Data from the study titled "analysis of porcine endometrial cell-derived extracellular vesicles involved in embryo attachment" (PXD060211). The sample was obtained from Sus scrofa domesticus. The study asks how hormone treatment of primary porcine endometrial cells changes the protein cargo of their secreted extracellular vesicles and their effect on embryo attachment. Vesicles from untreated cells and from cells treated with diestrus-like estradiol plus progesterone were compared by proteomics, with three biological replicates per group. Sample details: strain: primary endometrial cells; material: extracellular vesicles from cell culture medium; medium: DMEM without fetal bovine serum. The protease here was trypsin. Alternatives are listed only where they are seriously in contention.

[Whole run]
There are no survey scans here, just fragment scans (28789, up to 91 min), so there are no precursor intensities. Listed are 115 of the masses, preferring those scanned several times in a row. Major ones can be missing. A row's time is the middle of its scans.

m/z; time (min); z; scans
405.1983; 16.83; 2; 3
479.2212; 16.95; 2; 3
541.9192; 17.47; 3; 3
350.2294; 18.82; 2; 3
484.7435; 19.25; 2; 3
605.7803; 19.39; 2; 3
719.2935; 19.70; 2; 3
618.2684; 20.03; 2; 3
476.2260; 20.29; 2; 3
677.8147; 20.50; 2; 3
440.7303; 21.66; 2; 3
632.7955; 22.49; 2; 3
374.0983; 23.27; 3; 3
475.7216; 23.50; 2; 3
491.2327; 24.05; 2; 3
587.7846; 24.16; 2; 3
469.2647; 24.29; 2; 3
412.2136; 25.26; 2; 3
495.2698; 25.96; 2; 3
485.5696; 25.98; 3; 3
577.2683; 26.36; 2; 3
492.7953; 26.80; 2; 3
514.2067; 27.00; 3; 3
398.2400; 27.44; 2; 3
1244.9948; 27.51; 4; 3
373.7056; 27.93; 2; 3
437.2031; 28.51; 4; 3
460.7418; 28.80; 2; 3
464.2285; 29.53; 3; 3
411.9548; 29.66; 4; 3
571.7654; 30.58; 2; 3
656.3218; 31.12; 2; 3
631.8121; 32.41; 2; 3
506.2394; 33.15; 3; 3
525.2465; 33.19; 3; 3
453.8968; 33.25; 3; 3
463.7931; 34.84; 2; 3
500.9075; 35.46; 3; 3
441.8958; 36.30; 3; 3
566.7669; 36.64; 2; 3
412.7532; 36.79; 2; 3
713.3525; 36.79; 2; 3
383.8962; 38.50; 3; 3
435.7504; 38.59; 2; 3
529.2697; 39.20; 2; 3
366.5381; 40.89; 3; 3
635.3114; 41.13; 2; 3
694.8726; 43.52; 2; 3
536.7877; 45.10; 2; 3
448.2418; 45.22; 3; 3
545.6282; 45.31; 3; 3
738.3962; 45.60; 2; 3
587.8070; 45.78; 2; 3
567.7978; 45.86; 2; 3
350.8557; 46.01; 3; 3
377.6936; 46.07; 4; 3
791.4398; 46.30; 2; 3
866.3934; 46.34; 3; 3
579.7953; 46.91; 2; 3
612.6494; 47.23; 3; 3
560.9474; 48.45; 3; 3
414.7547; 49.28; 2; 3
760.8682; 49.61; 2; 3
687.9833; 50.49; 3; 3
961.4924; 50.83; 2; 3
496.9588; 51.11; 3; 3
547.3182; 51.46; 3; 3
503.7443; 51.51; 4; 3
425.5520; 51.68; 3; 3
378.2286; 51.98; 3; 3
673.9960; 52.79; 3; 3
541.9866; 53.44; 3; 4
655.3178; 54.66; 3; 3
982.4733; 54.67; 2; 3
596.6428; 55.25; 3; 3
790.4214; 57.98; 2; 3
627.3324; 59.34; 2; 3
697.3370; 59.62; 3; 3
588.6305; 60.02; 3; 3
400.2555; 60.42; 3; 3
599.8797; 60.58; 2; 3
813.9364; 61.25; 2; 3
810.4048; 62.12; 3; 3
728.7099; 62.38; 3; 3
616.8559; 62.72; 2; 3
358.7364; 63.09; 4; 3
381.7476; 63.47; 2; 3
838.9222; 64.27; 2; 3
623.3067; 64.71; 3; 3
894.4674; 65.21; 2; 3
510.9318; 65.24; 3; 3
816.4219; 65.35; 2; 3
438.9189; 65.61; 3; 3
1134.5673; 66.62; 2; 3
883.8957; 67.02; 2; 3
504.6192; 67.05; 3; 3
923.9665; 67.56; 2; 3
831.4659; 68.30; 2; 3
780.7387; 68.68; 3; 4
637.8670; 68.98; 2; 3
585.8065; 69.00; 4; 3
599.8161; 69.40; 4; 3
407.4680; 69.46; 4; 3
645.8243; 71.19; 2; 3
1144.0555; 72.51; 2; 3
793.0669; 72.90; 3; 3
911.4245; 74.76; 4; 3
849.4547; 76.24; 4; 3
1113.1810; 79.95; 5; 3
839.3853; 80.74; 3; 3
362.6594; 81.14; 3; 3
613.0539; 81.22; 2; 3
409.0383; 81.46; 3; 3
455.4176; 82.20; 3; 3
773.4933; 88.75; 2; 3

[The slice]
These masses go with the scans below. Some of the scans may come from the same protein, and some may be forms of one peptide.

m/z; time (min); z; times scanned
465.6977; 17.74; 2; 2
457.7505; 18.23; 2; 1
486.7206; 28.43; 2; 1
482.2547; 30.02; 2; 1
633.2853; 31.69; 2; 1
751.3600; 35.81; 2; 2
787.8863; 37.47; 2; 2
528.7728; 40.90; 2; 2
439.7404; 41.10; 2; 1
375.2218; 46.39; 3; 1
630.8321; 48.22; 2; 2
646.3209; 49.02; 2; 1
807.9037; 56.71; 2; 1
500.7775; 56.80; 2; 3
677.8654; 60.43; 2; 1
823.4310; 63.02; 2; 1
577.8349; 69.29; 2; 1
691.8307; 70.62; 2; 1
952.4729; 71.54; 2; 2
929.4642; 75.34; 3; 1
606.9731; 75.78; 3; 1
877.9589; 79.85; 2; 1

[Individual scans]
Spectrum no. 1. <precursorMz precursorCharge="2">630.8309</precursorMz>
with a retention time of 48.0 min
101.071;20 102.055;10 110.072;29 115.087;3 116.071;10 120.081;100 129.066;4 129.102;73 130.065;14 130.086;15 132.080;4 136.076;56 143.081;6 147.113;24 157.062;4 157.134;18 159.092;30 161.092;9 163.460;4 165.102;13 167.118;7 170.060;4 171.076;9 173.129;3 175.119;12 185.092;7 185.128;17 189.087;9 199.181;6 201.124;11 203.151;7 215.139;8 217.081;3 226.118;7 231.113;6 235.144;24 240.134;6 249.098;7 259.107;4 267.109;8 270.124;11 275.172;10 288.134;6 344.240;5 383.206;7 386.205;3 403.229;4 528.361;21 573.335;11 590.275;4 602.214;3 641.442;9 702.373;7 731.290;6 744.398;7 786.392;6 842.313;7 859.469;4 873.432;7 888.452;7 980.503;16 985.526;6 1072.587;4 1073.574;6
What each peak is: 147.113 -> y1; 275.172 -> y3; 403.229 -> y4; 573.335 -> y6; 702.373 -> y7; 888.452 -> y8; 185.128 -> b2; 129.102 -> y1-H2O; 130.086 -> y1-NH3; 386.205 -> y4-NH3; 167.118 -> b2-H2O; 157.134 -> a2; 101.071 -> Q immonium; 102.055 -> E immonium; 159.092 -> W immonium
Matches:
1. LASTWEGIQAGK (0.99)

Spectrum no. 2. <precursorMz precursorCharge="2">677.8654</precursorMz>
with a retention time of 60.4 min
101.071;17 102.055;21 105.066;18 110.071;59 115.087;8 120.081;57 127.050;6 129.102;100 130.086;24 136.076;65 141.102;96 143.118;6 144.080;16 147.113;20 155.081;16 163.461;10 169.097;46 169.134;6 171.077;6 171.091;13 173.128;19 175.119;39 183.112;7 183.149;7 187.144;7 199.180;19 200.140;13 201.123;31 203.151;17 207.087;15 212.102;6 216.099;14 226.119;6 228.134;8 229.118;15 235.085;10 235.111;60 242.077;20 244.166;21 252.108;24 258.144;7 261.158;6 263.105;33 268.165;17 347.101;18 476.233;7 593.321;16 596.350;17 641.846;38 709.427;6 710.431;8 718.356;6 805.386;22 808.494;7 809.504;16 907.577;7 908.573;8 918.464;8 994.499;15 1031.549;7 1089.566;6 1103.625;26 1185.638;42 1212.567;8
What each peak is: 147.113 -> y1; 476.233 -> y4; 718.356 -> y6; 805.386 -> y7; 918.464 -> y8; 1031.549 -> y9; 1185.638 -> y11; 593.321 -> y11++; 641.846 -> y12++; 169.097 -> b2; 129.102 -> y1-H2O; 130.086 -> y1-NH3; 258.144 -> y2-H2O; 141.102 -> a2; 268.165 -> int. PGL; 102.055 -> E immonium
Matches:
1. APPGLLSLEAEEK at M+1 (0.99)

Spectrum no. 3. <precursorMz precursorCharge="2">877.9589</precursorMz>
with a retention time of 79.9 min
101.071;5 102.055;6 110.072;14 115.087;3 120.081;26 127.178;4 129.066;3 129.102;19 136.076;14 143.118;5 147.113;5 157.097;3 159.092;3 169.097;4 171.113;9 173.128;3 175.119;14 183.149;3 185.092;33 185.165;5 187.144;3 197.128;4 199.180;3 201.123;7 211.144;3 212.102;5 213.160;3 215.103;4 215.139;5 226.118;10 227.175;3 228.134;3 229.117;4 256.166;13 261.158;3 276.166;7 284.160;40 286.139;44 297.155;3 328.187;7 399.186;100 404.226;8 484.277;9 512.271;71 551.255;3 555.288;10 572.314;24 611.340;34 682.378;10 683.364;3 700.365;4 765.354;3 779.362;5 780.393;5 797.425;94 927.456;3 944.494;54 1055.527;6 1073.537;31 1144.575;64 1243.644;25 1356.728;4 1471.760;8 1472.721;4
What each peak is: 175.119 -> y1; 276.166 -> y2; 404.226 -> y4; 572.314 -> y6; 797.425 -> y8; 944.494 -> y9; 1073.537 -> y10; 1144.575 -> y11; 1243.644 -> y12; 1356.728 -> y13; 1471.760 -> y14; 185.092 -> b2; 284.160 -> b3; 399.186 -> b4; 512.271 -> b5; 611.340 -> b6; 682.378 -> b7; 555.288 -> y6-NH3; 780.393 -> y8-NH3; 157.097 -> a2; 256.166 -> a3; 484.277 -> a5; 129.066 -> int. AG; 143.118 -> int. AV-CO; 169.097 -> int. PA; 171.113 -> int. AV; 185.165 -> int. LV-CO; 201.123 -> int. DL-CO; 213.160 -> int. LV; 215.103 -> int. VD; 226.118 -> int. PQ; 229.117 -> int. DL; 286.139 -> int. AVD; 297.155 -> int. QPA; 328.187 -> int. VDL; 101.071 -> Q immonium; 102.055 -> E immonium; 120.081 -> F immonium
Matches:
1. (ac)-AAVDLVAEFPQPAGATR (0.99)

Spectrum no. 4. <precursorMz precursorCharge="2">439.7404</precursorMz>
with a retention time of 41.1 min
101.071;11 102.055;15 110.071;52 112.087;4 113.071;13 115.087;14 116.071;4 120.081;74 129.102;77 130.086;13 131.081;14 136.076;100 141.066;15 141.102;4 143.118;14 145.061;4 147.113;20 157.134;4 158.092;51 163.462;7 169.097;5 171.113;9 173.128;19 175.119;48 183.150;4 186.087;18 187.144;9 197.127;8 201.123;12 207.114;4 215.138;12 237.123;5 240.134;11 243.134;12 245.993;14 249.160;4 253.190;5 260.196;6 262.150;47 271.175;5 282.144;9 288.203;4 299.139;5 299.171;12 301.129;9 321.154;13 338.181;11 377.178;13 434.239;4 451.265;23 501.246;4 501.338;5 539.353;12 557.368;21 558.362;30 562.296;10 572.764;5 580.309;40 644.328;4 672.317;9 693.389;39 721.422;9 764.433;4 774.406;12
What each peak is: 175.119 -> y1; 338.181 -> y2; 451.265 -> y3; 580.309 -> y4; 693.389 -> y5; 764.433 -> y6; 186.087 -> b2; 299.171 -> b3; 321.154 -> y2-NH3; 434.239 -> y3-NH3; 562.296 -> y4-H2O; 282.144 -> b3-NH3; 158.092 -> a2; 271.175 -> a3; 102.055 -> E immonium; 112.087 -> R-NH3 immonium; 136.076 -> Y immonium
Matches:
1. NALEIYR (0.99)

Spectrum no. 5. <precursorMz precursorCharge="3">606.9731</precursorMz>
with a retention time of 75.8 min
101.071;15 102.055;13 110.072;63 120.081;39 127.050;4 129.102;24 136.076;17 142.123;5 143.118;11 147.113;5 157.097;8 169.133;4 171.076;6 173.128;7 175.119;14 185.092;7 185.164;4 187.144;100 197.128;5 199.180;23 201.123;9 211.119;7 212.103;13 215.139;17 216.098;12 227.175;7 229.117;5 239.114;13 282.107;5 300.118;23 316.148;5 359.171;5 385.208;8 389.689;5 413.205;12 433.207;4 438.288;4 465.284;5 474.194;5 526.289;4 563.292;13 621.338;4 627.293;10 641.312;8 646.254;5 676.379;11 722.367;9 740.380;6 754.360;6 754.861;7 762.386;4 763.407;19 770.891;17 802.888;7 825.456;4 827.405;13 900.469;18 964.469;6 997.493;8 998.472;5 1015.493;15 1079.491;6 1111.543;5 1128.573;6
What each peak is: 175.119 -> y1; 627.293 -> y5; 740.380 -> y6; 827.405 -> y7; 964.469 -> y8; 1079.491 -> y9; 754.360 -> y13++; 802.888 -> y14++; 215.139 -> b2; 563.292 -> y5-CH4SO; 676.379 -> y6-CH4SO; 722.367 -> y6-H2O; 763.407 -> y7-CH4SO; 900.469 -> y8-CH4SO; 1015.493 -> y9-CH4SO; 1128.573 -> y10-CH4SO; 770.891 -> y14-CH4SO++; 197.128 -> b2-H2O; 187.144 -> a2; 157.097 -> int. PS-CO; 173.128 -> int. SI-CO; 185.092 -> int. PS; 199.180 -> int. LL-CO; 201.123 -> int. SI; 227.175 -> int. LL; 229.117 -> int. DL; 282.107 -> int. PSD-H2O; 300.118 -> int. PSD; 316.148 -> int. SDL; 413.205 -> int. LPSD; 526.289 -> int. PSDLL; 641.312 -> int. PSDLLD; 110.072 -> H immonium; 120.081 -> F immonium; 754.861 -> y13++ 13C
Matches:
1. TLPSDLLDHSISAFM(ox)R (0.99)

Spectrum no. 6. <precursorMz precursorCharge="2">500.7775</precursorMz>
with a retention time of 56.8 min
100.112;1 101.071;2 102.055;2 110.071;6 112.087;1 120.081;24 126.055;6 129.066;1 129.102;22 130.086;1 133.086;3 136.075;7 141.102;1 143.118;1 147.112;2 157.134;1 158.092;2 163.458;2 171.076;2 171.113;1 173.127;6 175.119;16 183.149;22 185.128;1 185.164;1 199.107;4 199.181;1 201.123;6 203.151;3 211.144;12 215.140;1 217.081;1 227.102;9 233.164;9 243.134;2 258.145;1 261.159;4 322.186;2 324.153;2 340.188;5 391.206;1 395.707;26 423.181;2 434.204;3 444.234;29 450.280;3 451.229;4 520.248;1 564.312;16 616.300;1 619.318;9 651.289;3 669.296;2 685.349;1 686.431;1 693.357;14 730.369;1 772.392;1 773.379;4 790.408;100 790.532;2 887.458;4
What each peak is: 175.119 -> y1; 451.229 -> y3; 564.312 -> y4; 693.357 -> y5; 790.408 -> y6; 395.707 -> y6++; 887.458 -> y7; 444.234 -> y7++; 211.144 -> b2; 158.092 -> y1-NH3; 434.204 -> y3-NH3; 772.392 -> y6-H2O; 773.379 -> y6-NH3; 183.149 -> a2; 199.107 -> int. PE-CO; 215.140 -> int. EL-CO; 227.102 -> int. PE; 233.164 -> int. LF-CO; 243.134 -> int. EL; 261.159 -> int. LF; 324.153 -> int. PPE; 340.188 -> int. PEL; 616.300 -> int. PELFE; 102.055 -> E immonium; 112.087 -> R-NH3 immonium; 120.081 -> F immonium
Matches:
1. LPPELFER (0.99)

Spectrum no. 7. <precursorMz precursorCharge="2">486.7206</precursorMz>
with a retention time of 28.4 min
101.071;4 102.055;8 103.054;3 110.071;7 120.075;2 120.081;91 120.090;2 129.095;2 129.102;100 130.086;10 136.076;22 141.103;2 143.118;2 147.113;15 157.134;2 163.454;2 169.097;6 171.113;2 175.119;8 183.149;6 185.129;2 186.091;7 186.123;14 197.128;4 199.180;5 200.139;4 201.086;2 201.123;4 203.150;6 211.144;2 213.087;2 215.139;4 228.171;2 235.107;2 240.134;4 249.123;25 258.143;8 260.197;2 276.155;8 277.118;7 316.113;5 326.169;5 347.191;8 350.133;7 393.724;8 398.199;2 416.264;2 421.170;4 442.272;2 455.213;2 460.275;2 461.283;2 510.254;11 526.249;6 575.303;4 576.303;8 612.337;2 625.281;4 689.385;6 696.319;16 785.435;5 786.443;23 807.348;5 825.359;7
What each peak is: 147.113 -> y1; 276.155 -> y2; 347.191 -> y3; 510.254 -> y4; 625.281 -> y5; 696.319 -> y6; 825.359 -> y7; 277.118 -> b2; 129.102 -> y1-H2O; 130.086 -> y1-NH3; 258.143 -> y2-H2O; 807.348 -> y7-H2O; 249.123 -> a2; 201.086 -> int. EA; 235.107 -> int. YA; 316.113 -> int. EAD; 350.133 -> int. ADY; 421.170 -> int. ADYA; 102.055 -> E immonium; 120.081 -> F immonium; 136.076 -> Y immonium
Matches:
1. FEADYAEK (0.99)

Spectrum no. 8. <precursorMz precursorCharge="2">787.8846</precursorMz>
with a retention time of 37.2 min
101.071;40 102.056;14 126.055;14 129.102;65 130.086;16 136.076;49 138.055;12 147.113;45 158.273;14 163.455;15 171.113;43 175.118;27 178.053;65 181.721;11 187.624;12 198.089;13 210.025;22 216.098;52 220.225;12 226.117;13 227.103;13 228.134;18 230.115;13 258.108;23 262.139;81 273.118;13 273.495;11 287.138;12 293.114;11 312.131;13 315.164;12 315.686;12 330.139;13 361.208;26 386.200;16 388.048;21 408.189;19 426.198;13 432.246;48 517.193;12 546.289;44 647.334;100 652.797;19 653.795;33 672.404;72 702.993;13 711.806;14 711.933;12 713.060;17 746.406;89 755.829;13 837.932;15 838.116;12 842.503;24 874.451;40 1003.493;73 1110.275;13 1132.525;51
What each peak is: 147.113 -> y1; 262.139 -> y2; 361.208 -> y3; 432.246 -> y4; 546.289 -> y5; 647.334 -> y6; 746.406 -> y7; 874.451 -> y8; 1003.493 -> y9; 171.113 -> b2; 228.134 -> b3; 315.164 -> b4; 129.102 -> y1-H2O; 130.086 -> y1-NH3; 426.198 -> b5-NH3; 198.089 -> int. SQ-H2O; 216.098 -> int. SQ; 230.115 -> int. QE-CO; 258.108 -> int. QE; 273.118 -> int. GSQ; 287.138 -> int. TNA; 330.139 -> int. GGSQ; 101.071 -> Q immonium; 102.056 -> E immonium
Matches:
1. LGGSQEEQVTNAVDK (0.99)

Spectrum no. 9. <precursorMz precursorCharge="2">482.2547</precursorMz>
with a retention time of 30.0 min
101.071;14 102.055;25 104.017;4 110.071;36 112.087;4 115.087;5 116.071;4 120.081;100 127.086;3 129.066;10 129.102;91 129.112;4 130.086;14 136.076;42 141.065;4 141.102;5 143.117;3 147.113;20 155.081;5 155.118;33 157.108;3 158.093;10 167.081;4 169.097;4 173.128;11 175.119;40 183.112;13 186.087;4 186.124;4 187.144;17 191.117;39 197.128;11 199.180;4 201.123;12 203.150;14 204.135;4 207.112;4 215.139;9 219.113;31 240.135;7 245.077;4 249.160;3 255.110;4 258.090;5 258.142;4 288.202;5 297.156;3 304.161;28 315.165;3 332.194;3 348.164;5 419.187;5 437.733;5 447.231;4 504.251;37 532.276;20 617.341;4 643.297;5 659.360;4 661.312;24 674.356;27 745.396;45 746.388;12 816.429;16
What each peak is: 175.119 -> y1; 447.231 -> y4; 504.251 -> y5; 617.341 -> y6; 674.356 -> y7; 745.396 -> y8; 816.429 -> y9; 219.113 -> b2; 157.108 -> y1-H2O; 158.093 -> y1-NH3; 191.117 -> a2; 240.135 -> int. LGS-H2O; 258.142 -> int. LGS; 315.165 -> int. GLGS; 101.071 -> Q immonium; 112.087 -> R-NH3 immonium; 120.081 -> F immonium; 129.112 -> R immonium
Matches:
1. FAAGLGSQGR (0.99)

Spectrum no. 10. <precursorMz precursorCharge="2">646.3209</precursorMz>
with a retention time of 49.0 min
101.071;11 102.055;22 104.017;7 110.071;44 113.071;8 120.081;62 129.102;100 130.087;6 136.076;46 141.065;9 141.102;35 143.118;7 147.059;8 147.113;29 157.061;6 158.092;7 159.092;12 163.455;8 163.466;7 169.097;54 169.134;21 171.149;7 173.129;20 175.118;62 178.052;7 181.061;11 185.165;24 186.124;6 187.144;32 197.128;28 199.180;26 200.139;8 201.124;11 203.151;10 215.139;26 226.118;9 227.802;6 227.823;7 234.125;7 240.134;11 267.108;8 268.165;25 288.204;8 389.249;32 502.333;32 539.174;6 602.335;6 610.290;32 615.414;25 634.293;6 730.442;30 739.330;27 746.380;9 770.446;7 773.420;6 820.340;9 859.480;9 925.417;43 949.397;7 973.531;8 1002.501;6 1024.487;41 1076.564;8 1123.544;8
What each peak is: 175.118 -> y1; 610.290 -> y5; 739.330 -> y6; 925.417 -> y7; 1024.487 -> y8; 1123.544 -> y9; 169.097 -> b2; 268.165 -> b3; 158.092 -> y1-NH3; 141.102 -> a2; 102.055 -> E immonium; 136.076 -> Y immonium; 159.092 -> W immonium
Matches:
1. APVVWEGTYNR (0.90)

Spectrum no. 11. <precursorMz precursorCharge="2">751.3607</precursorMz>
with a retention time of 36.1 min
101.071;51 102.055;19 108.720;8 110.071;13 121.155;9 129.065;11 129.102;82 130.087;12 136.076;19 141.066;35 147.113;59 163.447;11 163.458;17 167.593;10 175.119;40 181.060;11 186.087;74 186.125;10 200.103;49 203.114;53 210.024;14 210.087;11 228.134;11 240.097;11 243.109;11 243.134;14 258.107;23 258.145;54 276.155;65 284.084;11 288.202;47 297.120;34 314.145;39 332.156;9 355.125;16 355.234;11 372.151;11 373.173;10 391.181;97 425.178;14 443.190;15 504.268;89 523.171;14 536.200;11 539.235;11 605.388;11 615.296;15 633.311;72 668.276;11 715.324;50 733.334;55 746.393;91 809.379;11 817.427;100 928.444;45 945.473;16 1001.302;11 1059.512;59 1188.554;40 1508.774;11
What each peak is: 147.113 -> y1; 276.155 -> y2; 391.181 -> y3; 504.268 -> y4; 633.311 -> y5; 746.393 -> y6; 817.427 -> y7; 945.473 -> y8; 186.087 -> b3; 314.145 -> b4; 443.190 -> b5; 129.102 -> y1-H2O; 130.087 -> y1-NH3; 258.145 -> y2-H2O; 373.173 -> y3-H2O; 615.296 -> y5-H2O; 297.120 -> b4-NH3; 425.178 -> b5-H2O; 129.065 -> int. GA; 200.103 -> int. AQ; 240.097 -> int. QE-H2O; 243.109 -> int. NQ; 243.134 -> int. LE; 258.107 -> int. QE; 372.151 -> int. QEN; 101.071 -> Q immonium; 102.055 -> E immonium
Matches:
1. GGAQENQALELDEK (0.99)

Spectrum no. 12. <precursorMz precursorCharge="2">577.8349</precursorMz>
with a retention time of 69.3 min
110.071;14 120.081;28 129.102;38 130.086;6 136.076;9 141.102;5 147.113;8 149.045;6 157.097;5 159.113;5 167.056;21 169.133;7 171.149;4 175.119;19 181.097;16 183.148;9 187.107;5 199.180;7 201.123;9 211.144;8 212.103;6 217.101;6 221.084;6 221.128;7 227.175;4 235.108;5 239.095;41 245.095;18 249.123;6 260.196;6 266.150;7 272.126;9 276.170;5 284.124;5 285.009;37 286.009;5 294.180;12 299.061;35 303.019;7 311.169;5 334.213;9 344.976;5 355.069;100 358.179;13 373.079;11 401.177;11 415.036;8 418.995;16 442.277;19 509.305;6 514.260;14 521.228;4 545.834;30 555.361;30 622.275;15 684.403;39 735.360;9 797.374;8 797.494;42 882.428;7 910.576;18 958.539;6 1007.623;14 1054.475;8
What each peak is: 175.119 -> y1; 442.277 -> y4; 555.361 -> y5; 684.403 -> y6; 797.494 -> y7; 910.576 -> y8; 1007.623 -> y9; 245.095 -> b2; 358.179 -> b3; 181.097 -> b2-CH4SO; 294.180 -> b3-CH4SO; 217.101 -> a2; 545.834 -> parent-CH4SO++
Matches:
1. M(ox)PLIELGPLR (0.99)

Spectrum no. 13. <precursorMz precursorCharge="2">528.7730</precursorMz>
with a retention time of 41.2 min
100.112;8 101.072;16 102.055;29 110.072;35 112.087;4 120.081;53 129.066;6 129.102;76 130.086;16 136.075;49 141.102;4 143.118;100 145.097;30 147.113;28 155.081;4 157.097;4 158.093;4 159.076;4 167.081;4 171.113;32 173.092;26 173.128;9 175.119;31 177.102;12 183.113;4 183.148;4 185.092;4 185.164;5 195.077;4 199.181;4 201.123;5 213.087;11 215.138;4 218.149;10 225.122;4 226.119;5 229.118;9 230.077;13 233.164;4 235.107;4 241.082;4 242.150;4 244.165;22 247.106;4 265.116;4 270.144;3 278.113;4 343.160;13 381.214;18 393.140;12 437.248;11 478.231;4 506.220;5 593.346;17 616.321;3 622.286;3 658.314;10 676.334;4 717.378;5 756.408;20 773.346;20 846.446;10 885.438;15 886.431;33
What each peak is: 147.113 -> y1; 218.149 -> y2; 381.214 -> y3; 658.314 -> y5; 773.346 -> y6; 886.431 -> y7; 171.113 -> b2; 676.334 -> b6; 129.102 -> y1-H2O; 130.086 -> y1-NH3; 201.123 -> y2-NH3; 143.118 -> a2; 343.160 -> int. LDN; 393.140 -> int. DNY; 136.075 -> Y immonium
Matches:
1. AVLDNYYAK (0.99)

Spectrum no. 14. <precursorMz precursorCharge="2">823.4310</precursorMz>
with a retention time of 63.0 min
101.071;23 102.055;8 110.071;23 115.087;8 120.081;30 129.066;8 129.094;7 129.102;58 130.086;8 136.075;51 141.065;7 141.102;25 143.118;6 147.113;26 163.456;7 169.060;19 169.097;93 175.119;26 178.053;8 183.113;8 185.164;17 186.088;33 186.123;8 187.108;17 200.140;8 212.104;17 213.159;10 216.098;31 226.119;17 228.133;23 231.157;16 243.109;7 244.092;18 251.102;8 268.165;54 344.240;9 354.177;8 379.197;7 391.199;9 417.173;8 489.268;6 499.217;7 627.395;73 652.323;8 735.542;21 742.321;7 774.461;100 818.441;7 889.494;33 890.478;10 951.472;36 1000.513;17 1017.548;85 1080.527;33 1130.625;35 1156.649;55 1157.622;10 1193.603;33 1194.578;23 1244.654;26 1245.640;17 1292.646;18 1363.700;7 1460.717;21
What each peak is: 147.113 -> y1; 489.268 -> y4; 652.323 -> y5; 951.472 -> y8; 1080.527 -> y9; 1193.603 -> y10; 1363.700 -> y12; 186.088 -> b2; 354.177 -> b4; 129.102 -> y1-H2O; 130.086 -> y1-NH3; 169.060 -> b2-NH3; 101.071 -> Q immonium; 102.055 -> E immonium; 136.075 -> Y immonium
Matches:
1. GQPAVIEGELYNEVK (0.90)

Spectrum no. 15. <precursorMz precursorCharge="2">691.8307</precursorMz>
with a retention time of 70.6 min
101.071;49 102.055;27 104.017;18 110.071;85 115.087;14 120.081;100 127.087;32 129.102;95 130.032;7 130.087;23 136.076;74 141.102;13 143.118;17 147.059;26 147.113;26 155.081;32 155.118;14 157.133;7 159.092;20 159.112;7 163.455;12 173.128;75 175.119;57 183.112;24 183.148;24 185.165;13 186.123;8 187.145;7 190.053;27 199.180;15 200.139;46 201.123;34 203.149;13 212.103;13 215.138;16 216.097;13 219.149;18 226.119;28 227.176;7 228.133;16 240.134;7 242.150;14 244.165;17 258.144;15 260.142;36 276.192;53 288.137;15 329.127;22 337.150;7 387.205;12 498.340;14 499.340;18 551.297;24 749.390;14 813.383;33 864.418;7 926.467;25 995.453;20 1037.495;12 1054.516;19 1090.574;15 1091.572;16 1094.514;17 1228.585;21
What each peak is: 175.119 -> y1; 551.297 -> y5; 813.383 -> y7; 926.467 -> y8; 1054.516 -> y9; 1228.585 -> y10; 155.081 -> b2; 329.127 -> b3; 387.205 -> y4-NH3; 1037.495 -> y9-NH3; 127.087 -> a2; 101.071 -> Q immonium; 120.081 -> F immonium
Matches:
1. GPC[+71.0371]QLFDFTGAR (0.90)

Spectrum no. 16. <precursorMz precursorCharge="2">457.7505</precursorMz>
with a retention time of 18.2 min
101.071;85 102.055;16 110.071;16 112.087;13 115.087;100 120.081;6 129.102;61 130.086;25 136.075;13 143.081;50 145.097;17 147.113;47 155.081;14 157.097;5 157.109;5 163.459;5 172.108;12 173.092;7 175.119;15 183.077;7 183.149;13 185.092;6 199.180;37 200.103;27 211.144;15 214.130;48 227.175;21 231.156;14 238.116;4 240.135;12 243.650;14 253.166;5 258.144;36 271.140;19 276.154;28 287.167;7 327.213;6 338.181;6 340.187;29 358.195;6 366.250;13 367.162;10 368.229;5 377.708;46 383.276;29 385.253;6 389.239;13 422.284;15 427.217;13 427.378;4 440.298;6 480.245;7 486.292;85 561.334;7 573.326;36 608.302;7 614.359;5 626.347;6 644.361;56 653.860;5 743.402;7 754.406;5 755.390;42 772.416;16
What each peak is: 147.113 -> y1; 276.154 -> y2; 389.239 -> y3; 486.292 -> y4; 243.650 -> y4++; 573.326 -> y5; 287.167 -> y5++; 644.361 -> y6; 772.416 -> y7; 143.081 -> b2; 271.140 -> b3; 129.102 -> y1-H2O; 130.086 -> y1-NH3; 258.144 -> y2-H2O; 626.347 -> y6-H2O; 754.406 -> y7-H2O; 755.390 -> y7-NH3; 377.708 -> y7-H2O++; 115.087 -> a2; 157.097 -> int. SP-CO; 172.108 -> int. AQ-CO; 183.149 -> int. PL-CO; 185.092 -> int. SP; 200.103 -> int. AQ; 211.144 -> int. PL; 340.187 -> int. PLE; 427.217 -> int. SPLE; 101.071 -> Q immonium; 102.055 -> E immonium
Matches:
1. AAQASPLEK (0.99)

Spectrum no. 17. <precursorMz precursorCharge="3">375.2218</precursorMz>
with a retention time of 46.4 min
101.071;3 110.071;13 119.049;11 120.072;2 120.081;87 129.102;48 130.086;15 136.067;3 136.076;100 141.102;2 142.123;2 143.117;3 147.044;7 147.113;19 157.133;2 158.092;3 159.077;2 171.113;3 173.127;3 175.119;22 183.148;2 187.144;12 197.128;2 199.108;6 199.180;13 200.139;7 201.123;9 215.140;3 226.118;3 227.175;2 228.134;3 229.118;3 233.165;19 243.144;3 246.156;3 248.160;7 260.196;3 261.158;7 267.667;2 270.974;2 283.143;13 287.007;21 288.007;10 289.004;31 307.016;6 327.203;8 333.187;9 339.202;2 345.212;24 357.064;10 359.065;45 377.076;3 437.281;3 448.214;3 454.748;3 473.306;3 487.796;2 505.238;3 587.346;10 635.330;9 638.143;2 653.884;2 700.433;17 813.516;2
What each peak is: 147.113 -> y1; 248.160 -> y2; 345.212 -> y3; 473.306 -> y4; 587.346 -> y5; 700.433 -> y6; 813.516 -> y7; 129.102 -> y1-H2O; 130.086 -> y1-NH3; 327.203 -> y3-H2O; 283.143 -> a2; 171.113 -> int. PT-CO; 199.108 -> int. PT; 199.180 -> int. LL-CO; 200.139 -> int. LN-CO; 227.175 -> int. LL; 228.134 -> int. LN; 233.165 -> int. FL-CO; 243.144 -> int. NK; 261.158 -> int. FL; 120.081 -> F immonium; 136.076 -> Y immonium
Matches:
1. YFLLNKPTK (0.99)

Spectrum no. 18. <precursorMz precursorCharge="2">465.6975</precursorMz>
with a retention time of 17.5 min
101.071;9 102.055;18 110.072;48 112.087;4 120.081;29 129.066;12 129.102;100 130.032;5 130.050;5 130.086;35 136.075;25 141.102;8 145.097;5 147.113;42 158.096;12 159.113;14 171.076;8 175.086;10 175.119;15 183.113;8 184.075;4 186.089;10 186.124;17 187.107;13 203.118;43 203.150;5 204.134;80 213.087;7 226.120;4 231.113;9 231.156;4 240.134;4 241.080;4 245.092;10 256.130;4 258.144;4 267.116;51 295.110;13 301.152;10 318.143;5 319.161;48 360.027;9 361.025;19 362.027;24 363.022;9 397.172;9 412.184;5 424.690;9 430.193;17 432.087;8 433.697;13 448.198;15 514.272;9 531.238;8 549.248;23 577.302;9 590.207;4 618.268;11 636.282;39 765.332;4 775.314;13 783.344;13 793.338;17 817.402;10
What each peak is: 147.113 -> y1; 204.134 -> y2; 319.161 -> y3; 448.198 -> y4; 549.248 -> y5; 636.282 -> y6; 783.344 -> y7; 295.110 -> b2; 129.102 -> y1-H2O; 130.086 -> y1-NH3; 186.124 -> y2-H2O; 187.107 -> y2-NH3; 301.152 -> y3-H2O; 430.193 -> y4-H2O; 531.238 -> y5-H2O; 618.268 -> y6-H2O; 765.332 -> y7-H2O; 231.113 -> b2-CH4SO; 318.143 -> b3-CH4SO; 267.116 -> a2; 433.697 -> parent-CH4SO++; 102.055 -> E immonium; 120.081 -> F immonium
Matches:
1. M(ox)FSTEN(deam)GK (0.99)

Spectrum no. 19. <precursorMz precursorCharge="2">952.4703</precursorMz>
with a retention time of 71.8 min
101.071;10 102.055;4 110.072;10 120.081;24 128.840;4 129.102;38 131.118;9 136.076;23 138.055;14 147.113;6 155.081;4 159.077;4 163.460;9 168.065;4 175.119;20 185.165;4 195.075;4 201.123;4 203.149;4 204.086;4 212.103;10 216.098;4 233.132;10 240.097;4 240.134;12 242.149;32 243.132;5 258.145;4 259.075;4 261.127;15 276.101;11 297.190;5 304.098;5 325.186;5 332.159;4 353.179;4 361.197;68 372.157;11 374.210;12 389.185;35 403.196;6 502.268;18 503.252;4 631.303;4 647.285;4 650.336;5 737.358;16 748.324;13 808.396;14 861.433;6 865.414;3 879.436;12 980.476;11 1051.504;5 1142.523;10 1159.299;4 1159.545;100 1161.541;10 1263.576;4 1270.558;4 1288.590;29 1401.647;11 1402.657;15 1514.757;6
What each peak is: 175.119 -> y1; 361.197 -> y2; 647.285 -> y5; 1159.545 -> y10; 1288.590 -> y11; 1514.757 -> y13; 242.149 -> b2; 389.185 -> b3; 502.268 -> b4; 1142.523 -> y10-NH3; 325.186 -> b3-CH4SO; 372.157 -> b3-NH3; 159.077 -> int. TG; 201.123 -> int. SI; 212.103 -> int. PN; 233.132 -> int. M(ox)L-CO; 243.132 -> int. LE; 261.127 -> int. M(ox)L; 276.101 -> int. QM(ox); 374.210 -> int. M(ox)LL; 503.252 -> int. M(ox)LLE; 101.071 -> Q immonium; 102.055 -> E immonium
Matches:
1. LQM(ox)LLEPNSITGNDWR at M+1 (0.99)

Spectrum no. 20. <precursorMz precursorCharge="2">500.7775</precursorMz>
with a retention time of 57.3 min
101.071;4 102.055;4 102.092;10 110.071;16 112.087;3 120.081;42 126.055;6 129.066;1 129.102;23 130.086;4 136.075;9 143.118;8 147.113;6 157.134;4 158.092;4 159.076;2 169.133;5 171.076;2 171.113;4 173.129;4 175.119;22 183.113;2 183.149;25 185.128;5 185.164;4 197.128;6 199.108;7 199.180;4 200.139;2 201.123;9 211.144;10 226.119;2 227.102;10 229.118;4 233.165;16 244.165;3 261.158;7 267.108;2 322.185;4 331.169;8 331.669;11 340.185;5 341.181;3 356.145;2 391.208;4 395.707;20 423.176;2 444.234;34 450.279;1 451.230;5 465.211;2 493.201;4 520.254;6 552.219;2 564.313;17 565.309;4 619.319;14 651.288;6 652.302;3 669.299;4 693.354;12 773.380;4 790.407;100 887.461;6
The same precursor as scan 6. Recurring here: scan 6's y1, y3, y4, y5, y6, y6++, y7 and y7++.
What each peak is: 175.119 -> y1; 451.230 -> y3; 564.313 -> y4; 693.354 -> y5; 790.407 -> y6; 395.707 -> y6++; 887.461 -> y7; 444.234 -> y7++; 211.144 -> b2; 158.092 -> y1-NH3; 773.380 -> y6-NH3; 183.149 -> a2; 199.108 -> int. PE-CO; 227.102 -> int. PE; 233.165 -> int. LF-CO; 261.158 -> int. LF; 340.185 -> int. PEL; 102.055 -> E immonium; 112.087 -> R-NH3 immonium; 120.081 -> F immonium
Matches:
1. LPPELFER (0.99)

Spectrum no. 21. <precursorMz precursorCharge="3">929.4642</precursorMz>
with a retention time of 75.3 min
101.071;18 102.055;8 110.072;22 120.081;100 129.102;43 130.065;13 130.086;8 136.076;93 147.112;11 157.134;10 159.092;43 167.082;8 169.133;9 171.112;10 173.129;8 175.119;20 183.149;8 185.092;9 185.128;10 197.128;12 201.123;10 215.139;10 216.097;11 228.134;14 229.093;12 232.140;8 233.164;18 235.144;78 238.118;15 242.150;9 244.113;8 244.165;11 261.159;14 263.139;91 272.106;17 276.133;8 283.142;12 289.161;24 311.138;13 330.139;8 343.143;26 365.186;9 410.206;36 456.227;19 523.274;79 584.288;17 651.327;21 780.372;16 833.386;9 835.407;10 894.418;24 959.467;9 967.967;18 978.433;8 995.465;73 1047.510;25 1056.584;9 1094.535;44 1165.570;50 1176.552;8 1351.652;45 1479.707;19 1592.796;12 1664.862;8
What each peak is: 175.119 -> y1; 232.140 -> y2; 289.161 -> y3; 523.274 -> y5; 651.327 -> y6; 780.372 -> y7; 894.418 -> y8; 995.465 -> y9; 1094.535 -> y10; 1165.570 -> y11; 1351.652 -> y12; 1479.707 -> y13; 1592.796 -> y14; 967.967 -> y17++; 263.139 -> b2; 410.206 -> b3; 978.433 -> y9-NH3; 1176.552 -> b10-H2O; 235.144 -> a2; 157.134 -> int. AL-CO; 171.112 -> int. AV; 173.129 -> int. VT-CO; 185.128 -> int. AL; 201.123 -> int. VT; 216.097 -> int. NT; 228.134 -> int. LN; 229.093 -> int. NN; 233.164 -> int. FL-CO; 242.150 -> int. LQ; 244.113 -> int. PC[+71.0371]-CO; 261.159 -> int. FL; 272.106 -> int. PC[+71.0371]; 283.142 -> int. YF-CO; 311.138 -> int. YF; 330.139 -> int. NNT; 343.143 -> int. PC[+71.0371]A; 456.227 -> int. PC[+71.0371]AL; 584.288 -> int. PC[+71.0371]ALQ; 101.071 -> Q immonium; 102.055 -> E immonium; 110.072 -> H immonium; 120.081 -> F immonium; 136.076 -> Y immonium; 159.092 -> W immonium
Matches:
1. VYFLNNTPC[+71.0371]ALQWAVTNEQPHGGR (0.90)

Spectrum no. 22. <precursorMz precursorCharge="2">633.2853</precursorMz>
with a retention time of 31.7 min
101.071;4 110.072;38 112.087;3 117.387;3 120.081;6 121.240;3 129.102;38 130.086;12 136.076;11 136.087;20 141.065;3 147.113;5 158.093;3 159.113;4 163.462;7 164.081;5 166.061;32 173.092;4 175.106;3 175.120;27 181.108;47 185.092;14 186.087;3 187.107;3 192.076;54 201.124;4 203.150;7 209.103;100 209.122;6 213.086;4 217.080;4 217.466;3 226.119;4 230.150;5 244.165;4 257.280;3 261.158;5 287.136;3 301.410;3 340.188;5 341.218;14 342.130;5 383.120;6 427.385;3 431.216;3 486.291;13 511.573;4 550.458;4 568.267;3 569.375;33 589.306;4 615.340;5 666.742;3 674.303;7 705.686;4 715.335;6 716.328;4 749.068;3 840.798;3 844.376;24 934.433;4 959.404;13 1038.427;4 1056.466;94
What each peak is: 175.120 -> y1; 568.267 -> y4; 715.335 -> y5; 844.376 -> y6; 959.404 -> y7; 1056.466 -> y8; 209.103 -> b2; 158.093 -> y1-NH3; 287.136 -> y2-NH3; 181.108 -> a2; 185.092 -> int. PD-CO; 213.086 -> int. PD; 342.130 -> int. PDE; 110.072 -> H immonium; 112.087 -> R-NH3 immonium; 120.081 -> F immonium; 136.076 -> Y immonium
Matches:
1. AHPDEFTYER at M+1 (0.99)

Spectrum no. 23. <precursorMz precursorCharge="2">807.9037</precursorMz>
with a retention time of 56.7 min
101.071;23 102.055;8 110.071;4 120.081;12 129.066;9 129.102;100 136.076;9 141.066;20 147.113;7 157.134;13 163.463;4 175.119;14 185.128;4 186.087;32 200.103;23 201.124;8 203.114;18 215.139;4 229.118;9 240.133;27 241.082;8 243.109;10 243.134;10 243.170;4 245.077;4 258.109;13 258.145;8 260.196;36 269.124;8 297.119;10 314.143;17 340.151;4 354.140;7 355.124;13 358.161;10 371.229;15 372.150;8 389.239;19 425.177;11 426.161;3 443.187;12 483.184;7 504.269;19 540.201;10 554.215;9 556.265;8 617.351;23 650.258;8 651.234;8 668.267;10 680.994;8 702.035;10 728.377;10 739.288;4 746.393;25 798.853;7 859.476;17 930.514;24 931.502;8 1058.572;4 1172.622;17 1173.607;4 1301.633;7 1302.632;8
Compared with scan 11, the neutral mass is about 113.09 Da heavier. Recurring here: scan 11's b3, b4 and b5. Shifted by that mass: that scan's y1 to 260.196 (y2 here), y2 to 389.239 (y3 here), y3 to 504.269 (y4 here), y4 to 617.351 (y5 here), y5 to 746.393 (y6 here).
What each peak is: 260.196 -> y2; 389.239 -> y3; 504.269 -> y4; 617.351 -> y5; 746.393 -> y6; 859.476 -> y7; 930.514 -> y8; 1058.572 -> y9; 1172.622 -> y10; 186.087 -> b3; 314.143 -> b4; 443.187 -> b5; 243.170 -> y2-NH3; 371.229 -> y3-H2O; 728.377 -> y6-H2O; 297.119 -> b4-NH3; 425.177 -> b5-H2O; 426.161 -> b5-NH3; 540.201 -> b6-NH3; 668.267 -> b7-NH3; 340.151 -> int. ELD-H2O; 354.140 -> int. QEN-H2O; 358.161 -> int. ELD; 372.150 -> int. QEN; 101.071 -> Q immonium; 102.055 -> E immonium
Matches:
1. GGAQENQALELDEKL (0.99)

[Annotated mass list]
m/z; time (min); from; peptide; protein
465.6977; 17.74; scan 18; M(ox)FSTEN(deam)GK; TALDO1
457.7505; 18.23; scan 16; AAQASPLEK; TALDO1
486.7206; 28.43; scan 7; FEADYAEK; Sulfotransferase (A0A8D1KF01)
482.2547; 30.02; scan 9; FAAGLGSQGR; PPCS
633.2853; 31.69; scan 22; AHPDEFTYER at M+1; GGTA1
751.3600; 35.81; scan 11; GGAQENQALELDEK; UNC5CL
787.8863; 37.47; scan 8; LGGSQEEQVTNAVDK; TALDO1
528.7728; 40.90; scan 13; AVLDNYYAK; GGTA1
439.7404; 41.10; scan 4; NALEIYR; PPCS
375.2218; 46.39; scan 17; YFLLNKPTK; GGTA1
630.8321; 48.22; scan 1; LASTWEGIQAGK; TALDO1
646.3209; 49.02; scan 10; APVVWEGTYNR; GGTA1
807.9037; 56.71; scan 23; GGAQENQALELDEKL; UNC5CL
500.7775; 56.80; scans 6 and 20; LPPELFER; UNC5CL
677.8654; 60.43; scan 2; APPGLLSLEAEEK at M+1; PPCS
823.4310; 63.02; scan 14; GQPAVIEGELYNEVK; NUDC
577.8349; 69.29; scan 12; M(ox)PLIELGPLR; GGTA1
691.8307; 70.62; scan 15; GPC[+71.0371]QLFDFTGAR; UNC5CL
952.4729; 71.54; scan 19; LQM(ox)LLEPNSITGNDWR at M+1; UNC5CL
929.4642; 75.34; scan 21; VYFLNNTPC[+71.0371]ALQWAVTNEQPHGGR; UNC5CL
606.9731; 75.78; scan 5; TLPSDLLDHSISAFM(ox)R; Sulfotransferase (A0A8D1KF01)
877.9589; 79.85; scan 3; (ac)-AAVDLVAEFPQPAGATR; PPCS

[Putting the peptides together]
- Scans 1, 8, 16 and 18: 4 peptides of Transaldolase (TALDO1, Q29593). These scans cover residues 72-86, 143-154, 278-286 and 330-337 of its 337 residues.
- Scans 2, 3, 4 and 9: 4 peptides of Phosphopantothenate--cysteine ligase (PPCS, A0A4X1W858). These scans cover residues 2-18, 26-35, 111-123 and 245-251 of its 311 residues.
- Scans 5 and 7: 2 peptides of Sulfotransferase (A0A8D1KF01). These scans cover residues 278-293 and 312-319 of its 331 residues.
- Scans 6, 11, 15, 19, 20, 21 and 23: 6 peptides of UNC5C-like protein (UNC5CL, A0A8D1JXH3). These scans cover residues 268-291, 294-305, 409-432 and 505-519 of its 519 residues.
- Scans 10, 12, 13, 17 and 22: 5 peptides of N-acetyllactosaminide alpha-1,3-galactosyltransferase (GGTA1, P50127). These scans cover residues 108-127, 176-185, 256-265 and 326-334 of its 371 residues.